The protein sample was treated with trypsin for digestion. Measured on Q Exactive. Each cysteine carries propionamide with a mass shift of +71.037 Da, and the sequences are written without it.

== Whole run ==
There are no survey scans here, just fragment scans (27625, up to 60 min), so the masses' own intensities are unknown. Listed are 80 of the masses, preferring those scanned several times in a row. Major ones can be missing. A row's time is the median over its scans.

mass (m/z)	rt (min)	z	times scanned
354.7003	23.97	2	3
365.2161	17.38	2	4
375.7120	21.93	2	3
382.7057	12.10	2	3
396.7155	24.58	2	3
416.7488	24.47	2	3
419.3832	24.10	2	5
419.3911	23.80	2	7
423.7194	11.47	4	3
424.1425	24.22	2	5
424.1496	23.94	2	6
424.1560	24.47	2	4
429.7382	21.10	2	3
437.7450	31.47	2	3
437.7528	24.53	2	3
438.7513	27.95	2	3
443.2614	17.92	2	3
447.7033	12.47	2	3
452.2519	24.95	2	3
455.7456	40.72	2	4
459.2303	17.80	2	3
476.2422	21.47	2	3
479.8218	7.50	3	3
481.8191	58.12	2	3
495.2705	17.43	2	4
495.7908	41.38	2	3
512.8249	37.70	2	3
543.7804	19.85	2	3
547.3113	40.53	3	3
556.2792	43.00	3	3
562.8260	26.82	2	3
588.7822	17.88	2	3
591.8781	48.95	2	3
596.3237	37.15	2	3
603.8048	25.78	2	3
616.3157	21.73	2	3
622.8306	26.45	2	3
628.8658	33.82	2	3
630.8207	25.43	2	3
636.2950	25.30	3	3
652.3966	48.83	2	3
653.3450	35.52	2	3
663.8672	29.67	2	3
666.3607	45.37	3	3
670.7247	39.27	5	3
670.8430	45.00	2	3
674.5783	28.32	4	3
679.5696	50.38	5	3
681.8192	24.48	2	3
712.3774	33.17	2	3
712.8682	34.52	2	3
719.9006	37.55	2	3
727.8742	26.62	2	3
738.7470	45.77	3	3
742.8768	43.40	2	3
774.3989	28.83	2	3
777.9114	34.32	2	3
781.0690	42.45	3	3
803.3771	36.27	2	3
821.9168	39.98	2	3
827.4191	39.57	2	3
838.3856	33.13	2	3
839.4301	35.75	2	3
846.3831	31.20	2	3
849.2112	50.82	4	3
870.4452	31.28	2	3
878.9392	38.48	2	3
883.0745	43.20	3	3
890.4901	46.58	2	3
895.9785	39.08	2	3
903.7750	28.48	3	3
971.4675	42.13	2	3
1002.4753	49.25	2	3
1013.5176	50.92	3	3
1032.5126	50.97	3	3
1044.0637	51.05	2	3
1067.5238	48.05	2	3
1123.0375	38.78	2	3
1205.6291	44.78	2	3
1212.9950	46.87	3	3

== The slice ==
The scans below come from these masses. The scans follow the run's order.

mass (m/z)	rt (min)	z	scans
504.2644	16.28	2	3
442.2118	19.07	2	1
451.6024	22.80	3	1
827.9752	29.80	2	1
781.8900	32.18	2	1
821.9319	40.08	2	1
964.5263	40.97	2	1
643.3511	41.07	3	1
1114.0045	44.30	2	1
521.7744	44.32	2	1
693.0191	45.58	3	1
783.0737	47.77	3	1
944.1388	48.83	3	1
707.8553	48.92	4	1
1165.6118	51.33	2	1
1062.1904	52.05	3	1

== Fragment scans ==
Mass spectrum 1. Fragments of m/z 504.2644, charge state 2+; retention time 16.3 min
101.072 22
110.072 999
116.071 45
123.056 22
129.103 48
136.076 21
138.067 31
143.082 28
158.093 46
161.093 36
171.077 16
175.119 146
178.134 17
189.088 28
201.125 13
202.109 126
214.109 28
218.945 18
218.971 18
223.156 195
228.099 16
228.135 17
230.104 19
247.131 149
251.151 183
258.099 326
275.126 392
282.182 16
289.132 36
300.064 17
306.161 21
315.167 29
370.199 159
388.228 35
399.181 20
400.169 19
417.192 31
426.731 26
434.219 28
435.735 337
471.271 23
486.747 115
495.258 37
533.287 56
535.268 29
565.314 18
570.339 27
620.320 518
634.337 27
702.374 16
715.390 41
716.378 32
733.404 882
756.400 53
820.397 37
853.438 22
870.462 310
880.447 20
Leading candidate: HHLSVQMR
Certainty: 0.99
Labelled peaks:
ion	m/z
immonium Q	101.072
immonium H	110.072
y1-NH3	158.093
y1	175.119
int. LS	201.125
int. HL-CO	223.156
int. VQ	228.135
a2	247.131
int. HL	251.151
b2	275.126
y2-NH3	289.132
y2	306.161
int. SVQ	315.167
b3-H2O	370.199
y3-NH3	417.192
y7-H2O++	426.731
y3	434.219
y7++	435.735
precursor-H2O++	495.258
y4	533.287
y5	620.320
b6	702.374
y6-H2O	715.390
y6-NH3	716.378
y6	733.404
y7-NH3	853.438
y7	870.462

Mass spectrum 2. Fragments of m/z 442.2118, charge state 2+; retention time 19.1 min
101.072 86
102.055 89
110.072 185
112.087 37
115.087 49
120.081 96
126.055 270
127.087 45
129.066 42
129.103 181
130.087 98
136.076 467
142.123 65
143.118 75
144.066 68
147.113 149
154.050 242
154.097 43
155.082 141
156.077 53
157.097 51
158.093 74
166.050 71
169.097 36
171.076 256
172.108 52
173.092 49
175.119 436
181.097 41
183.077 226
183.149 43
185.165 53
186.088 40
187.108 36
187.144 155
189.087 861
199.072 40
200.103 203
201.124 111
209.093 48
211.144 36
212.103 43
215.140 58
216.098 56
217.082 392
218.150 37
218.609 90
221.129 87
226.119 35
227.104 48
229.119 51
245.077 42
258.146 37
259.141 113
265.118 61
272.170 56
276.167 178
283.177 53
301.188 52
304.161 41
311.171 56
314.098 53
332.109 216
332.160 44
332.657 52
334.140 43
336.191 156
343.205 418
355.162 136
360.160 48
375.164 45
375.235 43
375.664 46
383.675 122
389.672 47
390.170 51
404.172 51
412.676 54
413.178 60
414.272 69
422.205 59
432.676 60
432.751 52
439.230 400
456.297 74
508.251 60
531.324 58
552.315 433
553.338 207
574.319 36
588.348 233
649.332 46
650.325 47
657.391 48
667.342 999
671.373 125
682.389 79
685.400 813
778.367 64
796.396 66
Leading candidate: SEDLYTR
Certainty: 0.99
Labelled peaks:
ion	m/z
immonium E	102.055
immonium R-NH3	112.087
immonium Y	136.076
y1-NH3	158.093
y1	175.119
a2	189.087
b2-H2O	199.072
b2	217.082
y2-NH3	259.141
y2	276.167
b3-H2O	314.098
b3	332.109
y3-NH3	422.205
y3	439.230
y4	552.315
y5-H2O	649.332
y5	667.342
y6-H2O	778.367

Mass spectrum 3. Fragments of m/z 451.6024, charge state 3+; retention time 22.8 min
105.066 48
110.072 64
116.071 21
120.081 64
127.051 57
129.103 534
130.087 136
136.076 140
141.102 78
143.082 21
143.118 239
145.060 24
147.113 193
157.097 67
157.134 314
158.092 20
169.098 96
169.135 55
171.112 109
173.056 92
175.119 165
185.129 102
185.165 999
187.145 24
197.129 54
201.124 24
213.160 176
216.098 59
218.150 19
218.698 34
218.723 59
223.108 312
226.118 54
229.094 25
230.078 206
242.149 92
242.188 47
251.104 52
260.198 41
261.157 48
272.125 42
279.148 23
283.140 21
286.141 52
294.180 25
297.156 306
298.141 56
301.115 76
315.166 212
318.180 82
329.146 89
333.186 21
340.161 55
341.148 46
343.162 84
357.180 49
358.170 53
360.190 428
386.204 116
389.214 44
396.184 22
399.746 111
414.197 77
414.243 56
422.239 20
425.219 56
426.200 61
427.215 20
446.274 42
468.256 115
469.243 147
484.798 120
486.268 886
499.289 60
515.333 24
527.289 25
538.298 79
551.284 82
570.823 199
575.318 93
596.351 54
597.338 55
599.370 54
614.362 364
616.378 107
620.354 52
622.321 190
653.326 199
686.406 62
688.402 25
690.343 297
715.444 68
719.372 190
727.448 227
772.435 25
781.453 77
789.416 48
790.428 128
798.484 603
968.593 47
Leading candidate: IVGDGIAIKPAGNK
Certainty: 0.99
Labelled peaks:
ion	m/z
y1-H2O	129.103
y1-NH3	130.087
y1	147.113
a2	185.165
b2	213.160
int. PAG	226.118
int. GDG	230.078
int. GIA	242.149
a3	242.188
y2	261.157
int. VGD	272.125
int. DGI	286.141
y3	318.180
int. VGDG	329.146
int. PAGN	340.161
int. GDGI	343.162
int. DGIA	357.180
y4	389.214
y8++	399.746
y5-NH3	469.243
y10++	484.798
y5	486.268
y12++	570.823
y6-NH3	597.338
y6	614.362
y13++	620.354
y7	727.448
y8-NH3	781.453
y8	798.484
y10	968.593
Likely also present: LVDELASR, 2+, precursor 451.75. Ions: y1 175.119, y3 333.186, y4 446.274, y5 575.318, y6 690.343, y7 789.416

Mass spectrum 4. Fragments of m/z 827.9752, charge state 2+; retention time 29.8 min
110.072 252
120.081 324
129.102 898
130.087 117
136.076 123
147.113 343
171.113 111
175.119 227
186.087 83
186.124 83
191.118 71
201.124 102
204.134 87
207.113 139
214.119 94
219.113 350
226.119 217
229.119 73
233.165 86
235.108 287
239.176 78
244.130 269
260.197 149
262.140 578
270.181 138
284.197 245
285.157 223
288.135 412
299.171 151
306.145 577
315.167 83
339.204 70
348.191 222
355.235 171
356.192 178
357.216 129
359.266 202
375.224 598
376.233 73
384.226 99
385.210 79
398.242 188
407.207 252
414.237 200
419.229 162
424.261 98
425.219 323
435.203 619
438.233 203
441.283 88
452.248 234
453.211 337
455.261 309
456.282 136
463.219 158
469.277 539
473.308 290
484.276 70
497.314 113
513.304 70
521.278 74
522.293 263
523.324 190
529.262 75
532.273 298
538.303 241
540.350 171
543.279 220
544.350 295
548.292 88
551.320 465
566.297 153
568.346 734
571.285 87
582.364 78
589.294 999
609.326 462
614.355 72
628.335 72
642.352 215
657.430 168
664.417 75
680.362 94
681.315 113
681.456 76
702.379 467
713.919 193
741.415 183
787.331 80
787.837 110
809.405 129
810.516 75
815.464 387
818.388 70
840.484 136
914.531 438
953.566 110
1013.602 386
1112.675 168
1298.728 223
Leading candidate: IDKGEVVVIIGPSGSGK
Certainty: 0.99
Labelled peaks:
ion	m/z
y1-H2O	129.102
y1-NH3	130.087
y1	147.113
y2-H2O	186.124
a2	201.124
y2	204.134
b2	229.119
int. IIG	284.197
int. KGE	315.167
b3-H2O	339.204
y4	348.191
b3	357.216
int. GEVV	385.210
b4	414.237
y6	532.273
b5	543.279
y7-H2O	571.285
y7	589.294
a6	614.355
b6	642.352
y8	702.379
y15++	713.919
b7	741.415
y9	815.464
b8	840.484
y10	914.531
b9	953.566
y11	1013.602
y12	1112.675
y14	1298.728

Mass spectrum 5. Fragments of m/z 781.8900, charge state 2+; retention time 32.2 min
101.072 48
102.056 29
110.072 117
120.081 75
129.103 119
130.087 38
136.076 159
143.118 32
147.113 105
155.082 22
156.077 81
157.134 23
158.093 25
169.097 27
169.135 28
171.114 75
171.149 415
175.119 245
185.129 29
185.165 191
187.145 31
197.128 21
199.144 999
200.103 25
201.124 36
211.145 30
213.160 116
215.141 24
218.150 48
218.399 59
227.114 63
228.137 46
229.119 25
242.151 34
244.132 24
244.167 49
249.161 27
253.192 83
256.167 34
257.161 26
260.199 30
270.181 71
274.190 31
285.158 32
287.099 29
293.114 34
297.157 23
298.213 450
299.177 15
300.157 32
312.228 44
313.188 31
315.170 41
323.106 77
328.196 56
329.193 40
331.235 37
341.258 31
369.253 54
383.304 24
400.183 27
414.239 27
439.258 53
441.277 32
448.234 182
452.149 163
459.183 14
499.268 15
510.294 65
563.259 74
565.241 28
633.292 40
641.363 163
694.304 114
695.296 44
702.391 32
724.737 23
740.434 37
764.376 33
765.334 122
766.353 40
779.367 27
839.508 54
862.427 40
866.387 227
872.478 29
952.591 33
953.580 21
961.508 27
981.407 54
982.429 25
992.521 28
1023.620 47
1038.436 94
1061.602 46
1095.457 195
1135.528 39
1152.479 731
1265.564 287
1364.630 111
Leading candidate: VVVLGGGDTAMDCVR
Certainty: 0.99
Labelled peaks:
ion	m/z
int. LG-CO	143.118
y1-NH3	158.093
int. LG	171.114
a2	171.149
y1	175.119
int. VL-CO	185.165
b2	199.144
int. VL	213.160
int. LGG	228.137
y2-NH3	257.161
int. VLG	270.181
y2	274.190
int. LGGG	285.158
int. GGGD	287.099
b3	298.213
int. VVL	312.228
int. VVLG	369.253
y3	448.234
y4	563.259
y5	694.304
y6	765.334
y7	866.387
y8	981.407
y9	1038.436
y10	1095.457
y11	1152.479
y12	1265.564
y13	1364.630

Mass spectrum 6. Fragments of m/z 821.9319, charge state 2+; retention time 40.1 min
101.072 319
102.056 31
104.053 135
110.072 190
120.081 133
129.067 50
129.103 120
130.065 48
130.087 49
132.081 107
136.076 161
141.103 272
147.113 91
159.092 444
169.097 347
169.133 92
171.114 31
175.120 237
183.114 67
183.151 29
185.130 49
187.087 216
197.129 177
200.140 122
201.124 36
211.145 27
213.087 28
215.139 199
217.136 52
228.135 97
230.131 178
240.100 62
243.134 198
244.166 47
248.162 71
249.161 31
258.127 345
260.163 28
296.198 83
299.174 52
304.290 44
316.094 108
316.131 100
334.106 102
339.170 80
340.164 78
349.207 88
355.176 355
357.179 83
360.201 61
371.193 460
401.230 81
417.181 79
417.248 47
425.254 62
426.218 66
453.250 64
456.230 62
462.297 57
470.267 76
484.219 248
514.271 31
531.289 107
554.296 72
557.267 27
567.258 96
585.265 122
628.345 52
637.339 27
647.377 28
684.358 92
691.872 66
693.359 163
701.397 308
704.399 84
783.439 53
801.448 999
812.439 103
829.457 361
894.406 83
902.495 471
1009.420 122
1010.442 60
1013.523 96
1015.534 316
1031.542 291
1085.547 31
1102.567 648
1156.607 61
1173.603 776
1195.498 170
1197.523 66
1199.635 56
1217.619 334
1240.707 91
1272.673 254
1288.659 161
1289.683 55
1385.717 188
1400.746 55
Leading candidate: LEQVASWQGINLER
Certainty: 0.99
Labelled peaks:
ion	m/z
immonium Q	101.072
immonium E	102.056
immonium W	159.092
y1	175.120
a2	215.139
b2	243.134
int. QVA	299.174
int. EQV-H2O	339.170
int. EQV	357.179
b3	371.193
y3	417.248
b4	470.267
y4	531.289
y12-H2O++	691.872
y6	701.397
y7	829.457
y8	1015.534
y9-NH3	1085.547
y9	1102.567
y10	1173.603
y11	1272.673
Likely also present: AWPAWETPGGQLTTK, 2+, precursor 821.92. Ions: y1 147.113, y2 248.162, y3 349.207, b3 355.176, b4 426.218, y4 462.297, y6 647.377, y7 704.399, y8 801.448, y9 902.495, y10 1031.542, y11 1217.619, y12 1288.659, y13 1385.717

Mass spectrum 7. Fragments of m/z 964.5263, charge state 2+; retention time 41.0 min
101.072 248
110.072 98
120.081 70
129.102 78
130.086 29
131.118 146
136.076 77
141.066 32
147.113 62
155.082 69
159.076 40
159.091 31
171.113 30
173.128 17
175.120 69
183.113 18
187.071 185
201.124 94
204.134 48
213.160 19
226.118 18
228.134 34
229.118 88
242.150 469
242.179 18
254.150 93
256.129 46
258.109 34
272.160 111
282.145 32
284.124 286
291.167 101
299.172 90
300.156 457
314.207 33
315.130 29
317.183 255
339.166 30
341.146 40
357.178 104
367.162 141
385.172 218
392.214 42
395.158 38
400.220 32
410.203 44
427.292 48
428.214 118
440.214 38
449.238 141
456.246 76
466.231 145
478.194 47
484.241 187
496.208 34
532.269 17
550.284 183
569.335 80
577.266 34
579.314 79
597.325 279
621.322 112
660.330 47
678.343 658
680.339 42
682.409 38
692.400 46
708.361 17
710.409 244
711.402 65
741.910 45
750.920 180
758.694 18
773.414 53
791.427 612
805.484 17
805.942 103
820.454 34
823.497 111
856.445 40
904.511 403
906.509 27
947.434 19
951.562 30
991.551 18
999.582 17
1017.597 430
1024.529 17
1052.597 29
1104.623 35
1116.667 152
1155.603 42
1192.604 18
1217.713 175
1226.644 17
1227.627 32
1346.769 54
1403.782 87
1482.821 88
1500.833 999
Leading candidate: ADLQPGETVLIIGATGTSGK
Certainty: 0.99
Labelled peaks:
ion	m/z
immonium Q	101.072
y1-H2O	129.102
y1-NH3	130.086
y1	147.113
int. PG	155.082
a2	159.076
int. IG	171.113
int. TV-CO	173.128
int. TV-H2O	183.113
b2	187.071
int. TV	201.124
y2	204.134
int. VL	213.160
int. QP	226.118
int. DL	229.118
int. LQ	242.150
a3	272.160
b3-H2O	282.145
int. PGE	284.124
y3	291.167
b3	300.156
int. TVL	314.207
int. DLQ	357.178
int. PGET	385.172
y4	392.214
a4	400.220
b4-H2O	410.203
int. TVLI	427.292
b4	428.214
y5	449.238
int. PGETV	484.241
y6-H2O	532.269
y6	550.284
int. PGETVL	597.325
y7	621.322
y8-H2O	660.330
y8	678.343
y16-H2O++	741.910
y16++	750.920
y9-H2O	773.414
y9	791.427
y17-H2O++	805.942
y10	904.511
y11-H2O	999.582
y11	1017.597
b10	1024.529
y12	1116.667
y13	1217.713
y15	1403.782
y16-H2O	1482.821
y16	1500.833

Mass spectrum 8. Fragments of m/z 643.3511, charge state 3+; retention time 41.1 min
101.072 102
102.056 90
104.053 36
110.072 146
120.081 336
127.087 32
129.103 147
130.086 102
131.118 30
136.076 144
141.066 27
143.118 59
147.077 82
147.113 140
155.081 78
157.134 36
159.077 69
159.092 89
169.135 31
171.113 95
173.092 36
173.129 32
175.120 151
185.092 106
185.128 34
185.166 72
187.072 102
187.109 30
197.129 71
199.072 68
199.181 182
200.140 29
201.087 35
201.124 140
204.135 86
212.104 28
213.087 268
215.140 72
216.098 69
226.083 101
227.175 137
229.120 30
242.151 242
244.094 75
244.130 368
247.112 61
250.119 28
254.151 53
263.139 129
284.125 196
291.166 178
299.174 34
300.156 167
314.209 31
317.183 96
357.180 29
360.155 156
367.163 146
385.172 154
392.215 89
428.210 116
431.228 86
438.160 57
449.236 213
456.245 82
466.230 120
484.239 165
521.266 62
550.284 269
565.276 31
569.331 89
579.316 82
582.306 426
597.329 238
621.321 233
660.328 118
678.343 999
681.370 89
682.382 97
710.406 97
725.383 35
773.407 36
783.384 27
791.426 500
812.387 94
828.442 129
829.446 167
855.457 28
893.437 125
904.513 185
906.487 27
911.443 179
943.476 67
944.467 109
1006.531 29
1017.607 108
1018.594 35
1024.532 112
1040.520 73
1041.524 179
The same neutral mass as scan 7, at another charge and at about the same time. Recurring here: that scan's y4, y5, y6, y7, y8, y9, y10 and y11.
Leading candidate: ADLQPGETVLIIGATGTSGK
Certainty: 0.99
Labelled peaks:
ion	m/z
immonium Q	101.072
immonium E	102.056
y1-H2O	129.103
y1-NH3	130.086
y1	147.113
a2	159.077
b2	187.072
y2-NH3	187.109
y2	204.135
int. IGA	242.151
int. PGE	284.125
y3	291.166
b3	300.156
int. TVL	314.209
int. DLQ	357.180
int. PGET	385.172
y4	392.215
b4	428.210
y5-H2O	431.228
y5	449.236
int. PGETV	484.239
y6	550.284
int. PGETVL	597.329
y7	621.321
y8-H2O	660.328
y8	678.343
y9	791.426
b8	812.387
b9-H2O	893.437
y10	904.513
b9	911.443
b10-H2O	1006.531
y11	1017.607
b10	1024.532
Likely also present: ENPDFVPYFR, 2+, precursor 642.31. Ions: y1 175.120, b2 244.094, y4 582.306, y5 681.370, y6 828.442, y7 943.476, y8 1040.520

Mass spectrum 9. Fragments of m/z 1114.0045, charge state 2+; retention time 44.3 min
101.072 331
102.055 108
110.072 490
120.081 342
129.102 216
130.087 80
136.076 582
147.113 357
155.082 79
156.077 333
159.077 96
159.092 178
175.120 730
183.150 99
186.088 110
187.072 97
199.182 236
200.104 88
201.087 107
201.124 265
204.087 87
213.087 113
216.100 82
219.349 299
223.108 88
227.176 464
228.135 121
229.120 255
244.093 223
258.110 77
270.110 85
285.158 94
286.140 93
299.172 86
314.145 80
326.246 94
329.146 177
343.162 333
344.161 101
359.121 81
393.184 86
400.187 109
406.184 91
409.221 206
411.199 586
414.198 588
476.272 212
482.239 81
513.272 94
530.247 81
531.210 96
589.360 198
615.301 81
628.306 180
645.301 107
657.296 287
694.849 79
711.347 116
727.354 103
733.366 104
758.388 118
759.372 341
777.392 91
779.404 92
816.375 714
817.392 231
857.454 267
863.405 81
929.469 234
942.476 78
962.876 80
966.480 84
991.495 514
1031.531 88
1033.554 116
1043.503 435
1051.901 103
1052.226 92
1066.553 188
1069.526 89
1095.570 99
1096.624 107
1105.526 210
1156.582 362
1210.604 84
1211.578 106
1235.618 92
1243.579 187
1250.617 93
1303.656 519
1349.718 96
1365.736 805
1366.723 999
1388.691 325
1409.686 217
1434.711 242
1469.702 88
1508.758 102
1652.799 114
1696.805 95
Leading candidate: GTENEDFMFLNLGPNHPSAH
Certainty: 0.99
Labelled peaks:
ion	m/z
immonium E	102.055
immonium H	110.072
immonium F	120.081
y1	156.077
b2	159.077
b3-H2O	270.110
int. NLG	285.158
y3	314.145
int. NED	359.121
y4-H2O	393.184
int. GPNH	406.184
y4	411.199
y5-H2O	530.247
b5	531.210
y8	816.375
y9	929.469
y10	1043.503
y11	1156.582
y12	1303.656
y13	1434.711
y15	1696.805

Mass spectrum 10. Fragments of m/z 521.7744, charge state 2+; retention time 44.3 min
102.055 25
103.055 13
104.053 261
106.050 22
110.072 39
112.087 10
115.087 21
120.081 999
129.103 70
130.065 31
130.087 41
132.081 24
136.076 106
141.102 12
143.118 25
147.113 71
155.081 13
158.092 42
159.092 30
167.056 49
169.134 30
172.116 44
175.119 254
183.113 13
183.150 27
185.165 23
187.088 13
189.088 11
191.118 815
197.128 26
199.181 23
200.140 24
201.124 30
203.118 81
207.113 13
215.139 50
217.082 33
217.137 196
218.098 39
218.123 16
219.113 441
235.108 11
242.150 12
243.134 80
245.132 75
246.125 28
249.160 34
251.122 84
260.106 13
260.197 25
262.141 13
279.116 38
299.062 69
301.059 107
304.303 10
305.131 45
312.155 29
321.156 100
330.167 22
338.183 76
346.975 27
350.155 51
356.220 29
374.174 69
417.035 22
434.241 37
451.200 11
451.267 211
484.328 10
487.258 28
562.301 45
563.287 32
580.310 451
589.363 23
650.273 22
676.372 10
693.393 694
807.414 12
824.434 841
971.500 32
Leading candidate: AFMLELYR
Certainty: 0.99
Labelled peaks:
ion	m/z
immonium E	102.055
immonium M	104.053
immonium R-NH3	112.087
immonium F	120.081
immonium Y	136.076
y1-NH3	158.092
y1	175.119
a2	191.118
int. LE-CO	215.139
int. ML-CO	217.137
b2	219.113
int. LE	243.134
int. ML	245.132
int. FM-CO	251.122
int. FM	279.116
y2-NH3	321.156
y2	338.183
b3	350.155
int. LEL	356.220
int. MLE	374.174
y3-NH3	434.241
y3	451.267
int. MLEL	487.258
y4-H2O	562.301
y4-NH3	563.287
y4	580.310
y5-NH3	676.372
y5	693.393
y6-NH3	807.414
y6	824.434
y7	971.500

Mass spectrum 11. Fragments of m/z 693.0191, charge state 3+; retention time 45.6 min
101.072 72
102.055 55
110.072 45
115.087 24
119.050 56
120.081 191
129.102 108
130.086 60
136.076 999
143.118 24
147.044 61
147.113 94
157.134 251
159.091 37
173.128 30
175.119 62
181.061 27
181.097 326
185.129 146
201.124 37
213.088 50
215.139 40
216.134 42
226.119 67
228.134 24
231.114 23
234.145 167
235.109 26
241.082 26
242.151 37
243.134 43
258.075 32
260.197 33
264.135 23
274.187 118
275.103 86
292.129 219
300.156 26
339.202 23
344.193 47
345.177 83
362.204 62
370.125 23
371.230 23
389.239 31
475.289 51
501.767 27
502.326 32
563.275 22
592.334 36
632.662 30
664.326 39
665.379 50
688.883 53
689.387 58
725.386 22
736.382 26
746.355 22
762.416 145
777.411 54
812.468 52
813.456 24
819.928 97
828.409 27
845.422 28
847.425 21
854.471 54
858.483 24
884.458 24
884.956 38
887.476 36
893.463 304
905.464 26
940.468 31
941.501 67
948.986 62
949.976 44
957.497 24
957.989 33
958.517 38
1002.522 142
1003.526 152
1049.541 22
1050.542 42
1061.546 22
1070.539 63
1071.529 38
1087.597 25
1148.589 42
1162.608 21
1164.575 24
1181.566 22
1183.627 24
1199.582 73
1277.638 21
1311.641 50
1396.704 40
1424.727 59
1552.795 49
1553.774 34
Leading candidate: YQFDFGLRPEVSYLQSK
Certainty: 0.99
Labelled peaks:
ion	m/z
immonium Q	101.072
immonium E	102.055
immonium F	120.081
y1-H2O	129.102
y1-NH3	130.086
immonium Y	136.076
y1	147.113
y2-H2O	216.134
y2	234.145
int. LQ	242.151
a2	264.135
b2-NH3	275.103
b2	292.129
y3-H2O	344.193
y3-NH3	345.177
y3	362.204
y4	475.289
y12++	688.883
y12++ 13C	689.387
y6	725.386
y13++	762.416
y14++	819.928
y15-H2O++	884.458
y15-NH3++	884.956
y15++	893.463
y16-NH3++	948.986
y16++	957.497
y9	1050.542

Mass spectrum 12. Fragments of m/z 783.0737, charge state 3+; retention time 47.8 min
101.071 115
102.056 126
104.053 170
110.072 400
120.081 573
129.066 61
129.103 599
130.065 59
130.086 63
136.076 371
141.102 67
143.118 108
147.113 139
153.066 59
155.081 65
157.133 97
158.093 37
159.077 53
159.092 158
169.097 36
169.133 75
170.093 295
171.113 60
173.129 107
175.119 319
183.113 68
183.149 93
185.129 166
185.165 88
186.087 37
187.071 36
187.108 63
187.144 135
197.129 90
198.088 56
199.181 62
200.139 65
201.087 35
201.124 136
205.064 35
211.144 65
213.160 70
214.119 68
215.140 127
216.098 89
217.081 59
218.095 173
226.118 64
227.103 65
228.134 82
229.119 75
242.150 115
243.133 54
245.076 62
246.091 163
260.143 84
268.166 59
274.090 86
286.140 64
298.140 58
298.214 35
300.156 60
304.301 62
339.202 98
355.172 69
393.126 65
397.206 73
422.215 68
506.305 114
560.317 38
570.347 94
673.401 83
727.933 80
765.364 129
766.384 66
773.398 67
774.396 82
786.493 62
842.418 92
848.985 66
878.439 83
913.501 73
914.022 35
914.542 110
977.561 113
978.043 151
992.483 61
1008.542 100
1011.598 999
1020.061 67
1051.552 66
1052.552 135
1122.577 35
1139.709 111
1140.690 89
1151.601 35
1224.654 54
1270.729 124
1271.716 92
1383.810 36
Leading candidate: NMM[Oxidation]GAEELALMKPGAILINASR via the M+1 peak
Certainty: 0.98
Labelled peaks:
ion	m/z
immonium E	102.056
immonium M	104.053
y1-NH3	158.093
y1	175.119
a2	218.095
int. PGA	226.118
int. GAI	242.150
b2	246.091
int. LAL	298.214
int. PGAI	339.202
b3	393.126
y10++	506.305
y5	560.317
y11++	570.347
y6	673.401
y14++	727.933
y7	786.493
y16++	848.985
y17++	913.501
y9	914.542
y19++	977.561
y10	1011.598
y11	1139.709
y12	1270.729
y13	1383.810

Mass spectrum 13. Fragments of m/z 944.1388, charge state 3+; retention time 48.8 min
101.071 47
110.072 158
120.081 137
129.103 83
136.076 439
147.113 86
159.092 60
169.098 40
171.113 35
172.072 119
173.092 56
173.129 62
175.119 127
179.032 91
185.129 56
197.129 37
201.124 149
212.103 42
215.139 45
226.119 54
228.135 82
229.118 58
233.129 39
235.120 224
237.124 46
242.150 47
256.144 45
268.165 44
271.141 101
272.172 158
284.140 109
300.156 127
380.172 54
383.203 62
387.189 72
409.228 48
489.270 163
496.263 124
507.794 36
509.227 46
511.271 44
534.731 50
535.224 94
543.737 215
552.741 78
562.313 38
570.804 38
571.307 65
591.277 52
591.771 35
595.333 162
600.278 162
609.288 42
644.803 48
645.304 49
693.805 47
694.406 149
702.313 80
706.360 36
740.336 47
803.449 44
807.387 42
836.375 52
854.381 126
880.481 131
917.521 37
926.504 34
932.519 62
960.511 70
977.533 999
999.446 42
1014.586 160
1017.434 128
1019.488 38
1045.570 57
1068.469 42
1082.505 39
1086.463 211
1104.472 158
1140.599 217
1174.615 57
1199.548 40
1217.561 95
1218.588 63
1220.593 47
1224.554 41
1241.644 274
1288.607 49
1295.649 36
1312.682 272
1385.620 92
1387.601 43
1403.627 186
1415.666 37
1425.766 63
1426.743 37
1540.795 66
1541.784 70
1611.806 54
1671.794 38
Leading candidate: HPYLGGDNYSIADIATYPWVVSHPR via the M+2 peak
Certainty: 0.99
Labelled peaks:
ion	m/z
immonium H	110.072
immonium Y	136.076
immonium W	159.092
int. LG	171.113
int. AT	173.092
int. SI-CO	173.129
y1	175.119
int. IA	185.129
int. SI	201.124
int. LGG	228.135
int. DI	229.118
b2	235.120
int. PW-CO	256.144
y2	272.172
int. PW	284.140
int. IAD	300.156
b3-H2O	380.172
int. SIAD	387.189
y3	409.228
y8++	489.270
y4	496.263
b9++	509.227
b4	511.271
b10-H2O++	543.737
b10++	552.741
y9++	570.804
y9++ 13C	571.307
y5	595.333
b11-H2O++	600.278
b11++	609.288
b12++	644.803
b12++ 13C	645.304
b13-NH3++	693.805
y6	694.406
b13++	702.313
b7	740.336
b8-H2O	836.375
b8	854.381
y7	880.481
y8-NH3	960.511
y8	977.533
b10-H2O	1086.463
b10	1104.472
y9	1140.599
b11-H2O	1199.548
b11	1217.561
y10	1241.644
b12	1288.607
y11-NH3	1295.649
y11	1312.682
b13-H2O	1385.620
b13	1403.627
y12	1425.766
y13	1540.795

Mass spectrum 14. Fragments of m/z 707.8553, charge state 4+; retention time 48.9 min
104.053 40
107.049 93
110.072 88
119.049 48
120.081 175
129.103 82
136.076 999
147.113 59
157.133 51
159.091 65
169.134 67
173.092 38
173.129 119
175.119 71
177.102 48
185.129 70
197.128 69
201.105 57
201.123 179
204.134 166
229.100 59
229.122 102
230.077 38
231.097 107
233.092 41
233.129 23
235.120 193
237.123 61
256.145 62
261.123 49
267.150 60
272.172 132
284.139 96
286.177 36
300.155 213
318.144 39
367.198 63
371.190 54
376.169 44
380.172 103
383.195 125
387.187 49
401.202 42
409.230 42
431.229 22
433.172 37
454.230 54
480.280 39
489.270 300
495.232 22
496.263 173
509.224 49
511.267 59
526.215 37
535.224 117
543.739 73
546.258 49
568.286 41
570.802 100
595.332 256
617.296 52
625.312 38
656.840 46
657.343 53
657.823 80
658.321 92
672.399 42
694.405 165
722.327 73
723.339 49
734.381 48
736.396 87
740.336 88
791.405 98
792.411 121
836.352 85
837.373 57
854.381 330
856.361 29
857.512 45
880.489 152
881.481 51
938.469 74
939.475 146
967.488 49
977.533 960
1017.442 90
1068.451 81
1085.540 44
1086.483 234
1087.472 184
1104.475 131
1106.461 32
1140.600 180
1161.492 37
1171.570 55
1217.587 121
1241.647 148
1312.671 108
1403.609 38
Leading candidate: HPYLGGDNYSIADIATYPWVVSHPR
Certainty: 0.99
Labelled peaks:
ion	m/z
immonium H	110.072
immonium Y	136.076
int. IA-CO	157.133
immonium W	159.091
int. AT	173.092
int. SI-CO	173.129
y1	175.119
int. IA	185.129
int. SI	201.123
int. DN	230.077
int. PY-CO	233.129
b2	235.120
int. PW-CO	256.145
int. PY	261.123
y2	272.172
int. PW	284.139
int. IAT	286.177
int. IAD	300.155
int. ADIA	371.190
b3-H2O	380.172
int. SIAD	387.187
int. DIAT	401.202
y3	409.230
int. PYLG	431.229
y8++	489.270
y4	496.263
b9++	509.224
b4	511.267
b10-H2O++	543.739
b5	568.286
y9++	570.802
y5	595.332
b6	625.312
y11++	656.840
y11++ 13C	657.343
y6	694.405
b7-H2O	722.327
b7	740.336
b8	854.381
y7	880.489
y8	977.533
b9	1017.442
b10	1104.475
y9	1140.600
y10	1241.647
y11	1312.671
b13	1403.609
Likely also present: VPMFFGPYEGLR, 2+, precursor 706.86. Ions: b2 197.128, y6 734.381, y7 791.405, y8 938.469, y9 1085.540

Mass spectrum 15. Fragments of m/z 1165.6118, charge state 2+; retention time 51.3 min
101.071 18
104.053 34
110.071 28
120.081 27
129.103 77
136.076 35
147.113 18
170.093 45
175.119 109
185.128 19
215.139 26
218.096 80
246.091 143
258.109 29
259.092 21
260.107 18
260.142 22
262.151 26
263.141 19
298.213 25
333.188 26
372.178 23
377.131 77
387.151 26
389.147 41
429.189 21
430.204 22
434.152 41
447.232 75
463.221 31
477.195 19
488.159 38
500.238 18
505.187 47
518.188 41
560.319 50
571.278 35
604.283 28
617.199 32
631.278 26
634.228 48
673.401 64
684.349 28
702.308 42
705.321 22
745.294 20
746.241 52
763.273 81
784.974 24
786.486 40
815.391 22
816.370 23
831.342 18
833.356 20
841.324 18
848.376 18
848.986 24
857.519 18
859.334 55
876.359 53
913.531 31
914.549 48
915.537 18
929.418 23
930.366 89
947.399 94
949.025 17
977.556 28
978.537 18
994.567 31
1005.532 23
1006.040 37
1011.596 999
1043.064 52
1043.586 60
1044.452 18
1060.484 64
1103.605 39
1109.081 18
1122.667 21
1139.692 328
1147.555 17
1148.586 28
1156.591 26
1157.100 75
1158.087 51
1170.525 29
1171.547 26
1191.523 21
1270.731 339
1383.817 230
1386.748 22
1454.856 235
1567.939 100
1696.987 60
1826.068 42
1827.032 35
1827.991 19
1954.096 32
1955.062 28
Leading candidate: NMMGAEELALMKPGAILINASR
Certainty: 0.99
Labelled peaks:
ion	m/z
immonium M	104.053
y1	175.119
int. LA	185.128
a2	218.096
b2	246.091
int. GAE	258.109
int. EE	259.092
int. MGA	260.107
int. MK	260.142
y2	262.151
int. LAL	298.213
y3	333.188
int. EEL	372.178
b3	377.131
int. GAEE	387.151
int. MGAE	389.147
y4-NH3	430.204
b4	434.152
y4	447.232
a5	477.195
b5-NH3	488.159
b5	505.187
y5	560.319
b6-NH3	617.199
b6	634.228
y6	673.401
b7-NH3	746.241
b7	763.273
y7	786.486
y16++	848.986
y8	857.519
b8-NH3	859.334
b8	876.359
y9	914.549
b9-NH3	930.366
b9	947.399
y18++	949.025
y19++	977.556
y10-NH3	994.567
y10	1011.596
y20++	1043.064
b10	1060.484
y11-NH3	1122.667
y11	1139.692
precursor-H2O++	1156.591
precursor-NH3++	1157.100
b11	1191.523
y12	1270.731
y13	1383.817
y14	1454.856
y15	1567.939
y16	1696.987
y19	1954.096

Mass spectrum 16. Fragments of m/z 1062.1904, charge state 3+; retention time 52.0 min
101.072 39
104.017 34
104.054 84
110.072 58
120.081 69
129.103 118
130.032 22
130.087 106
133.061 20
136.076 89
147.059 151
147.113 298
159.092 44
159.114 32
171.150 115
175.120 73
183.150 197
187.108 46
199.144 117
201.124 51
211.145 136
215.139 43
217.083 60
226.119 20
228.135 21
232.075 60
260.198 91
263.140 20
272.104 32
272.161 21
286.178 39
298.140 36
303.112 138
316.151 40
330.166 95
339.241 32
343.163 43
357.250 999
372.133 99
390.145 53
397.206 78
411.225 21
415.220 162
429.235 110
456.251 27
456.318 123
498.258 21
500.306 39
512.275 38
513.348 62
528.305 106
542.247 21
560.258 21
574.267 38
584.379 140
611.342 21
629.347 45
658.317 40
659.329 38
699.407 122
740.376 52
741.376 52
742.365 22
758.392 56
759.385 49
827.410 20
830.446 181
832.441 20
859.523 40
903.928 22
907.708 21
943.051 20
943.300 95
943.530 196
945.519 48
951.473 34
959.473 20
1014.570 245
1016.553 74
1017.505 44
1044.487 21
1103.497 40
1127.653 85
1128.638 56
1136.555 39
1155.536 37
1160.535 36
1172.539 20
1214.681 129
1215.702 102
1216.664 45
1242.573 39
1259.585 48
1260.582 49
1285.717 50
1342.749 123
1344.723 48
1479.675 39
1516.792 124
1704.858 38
Leading candidate: VVSEITESNGSSSMASVCGASLALMDAGVPIK via the M+3 peak
Certainty: 0.99
Labelled peaks:
ion	m/z
immonium M	104.054
y1-H2O	129.103
y1-NH3	130.087
y1	147.113
int. VS-CO	159.114
a2	171.150
int. PI-CO	183.150
int. VS	187.108
b2	199.144
int. SL	201.124
int. PI	211.145
int. IT	215.139
int. SE	217.083
int. AGV	228.135
int. CG	232.075
y2	260.198
int. ASL	272.161
b3	286.178
int. VSE-H2O	298.140
int. CGA	303.112
int. VSE	316.151
int. SEI	330.166
y3-H2O	339.241
int. DAGV	343.163
y3	357.250
int. CGAS	390.145
b4-H2O	397.206
b4	415.220
int. VSEI	429.235
y4	456.318
a5	500.306
y5	513.348
b5	528.305
y6	584.379
b6-H2O	611.342
b6	629.347
y7	699.407
b7-H2O	740.376
b7-H2O 13C	741.376
b7	758.392
b8-H2O	827.410
y8	830.446
y9	943.530
b9	959.473
y10	1014.570
y11	1127.653
b12-H2O	1172.539
y12	1214.681
b13-H2O	1259.585
b13-H2O 13C	1260.582
y13	1285.717
y14	1342.749
b15	1479.675
y15	1516.792

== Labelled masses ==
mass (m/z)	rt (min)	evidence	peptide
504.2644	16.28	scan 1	HHLSVQMR
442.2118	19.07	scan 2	SEDLYTR
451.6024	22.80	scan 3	IVGDGIAIKPAGNK
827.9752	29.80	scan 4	IDKGEVVVIIGPSGSGK
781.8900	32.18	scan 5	VVVLGGGDTAMDCVR
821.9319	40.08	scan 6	LEQVASWQGINLER
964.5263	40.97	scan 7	ADLQPGETVLIIGATGTSGK
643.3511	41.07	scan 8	ADLQPGETVLIIGATGTSGK
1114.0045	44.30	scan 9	GTENEDFMFLNLGPNHPSAH
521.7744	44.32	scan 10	AFMLELYR
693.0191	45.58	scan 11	YQFDFGLRPEVSYLQSK
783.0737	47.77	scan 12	NMM[Oxidation]GAEELALMKPGAILINASR via the M+1 peak
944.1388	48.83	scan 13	HPYLGGDNYSIADIATYPWVVSHPR via the M+2 peak
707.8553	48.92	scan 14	HPYLGGDNYSIADIATYPWVVSHPR
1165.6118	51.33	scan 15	NMMGAEELALMKPGAILINASR
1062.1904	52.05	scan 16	VVSEITESNGSSSMASVCGASLALMDAGVPIK via the M+3 peak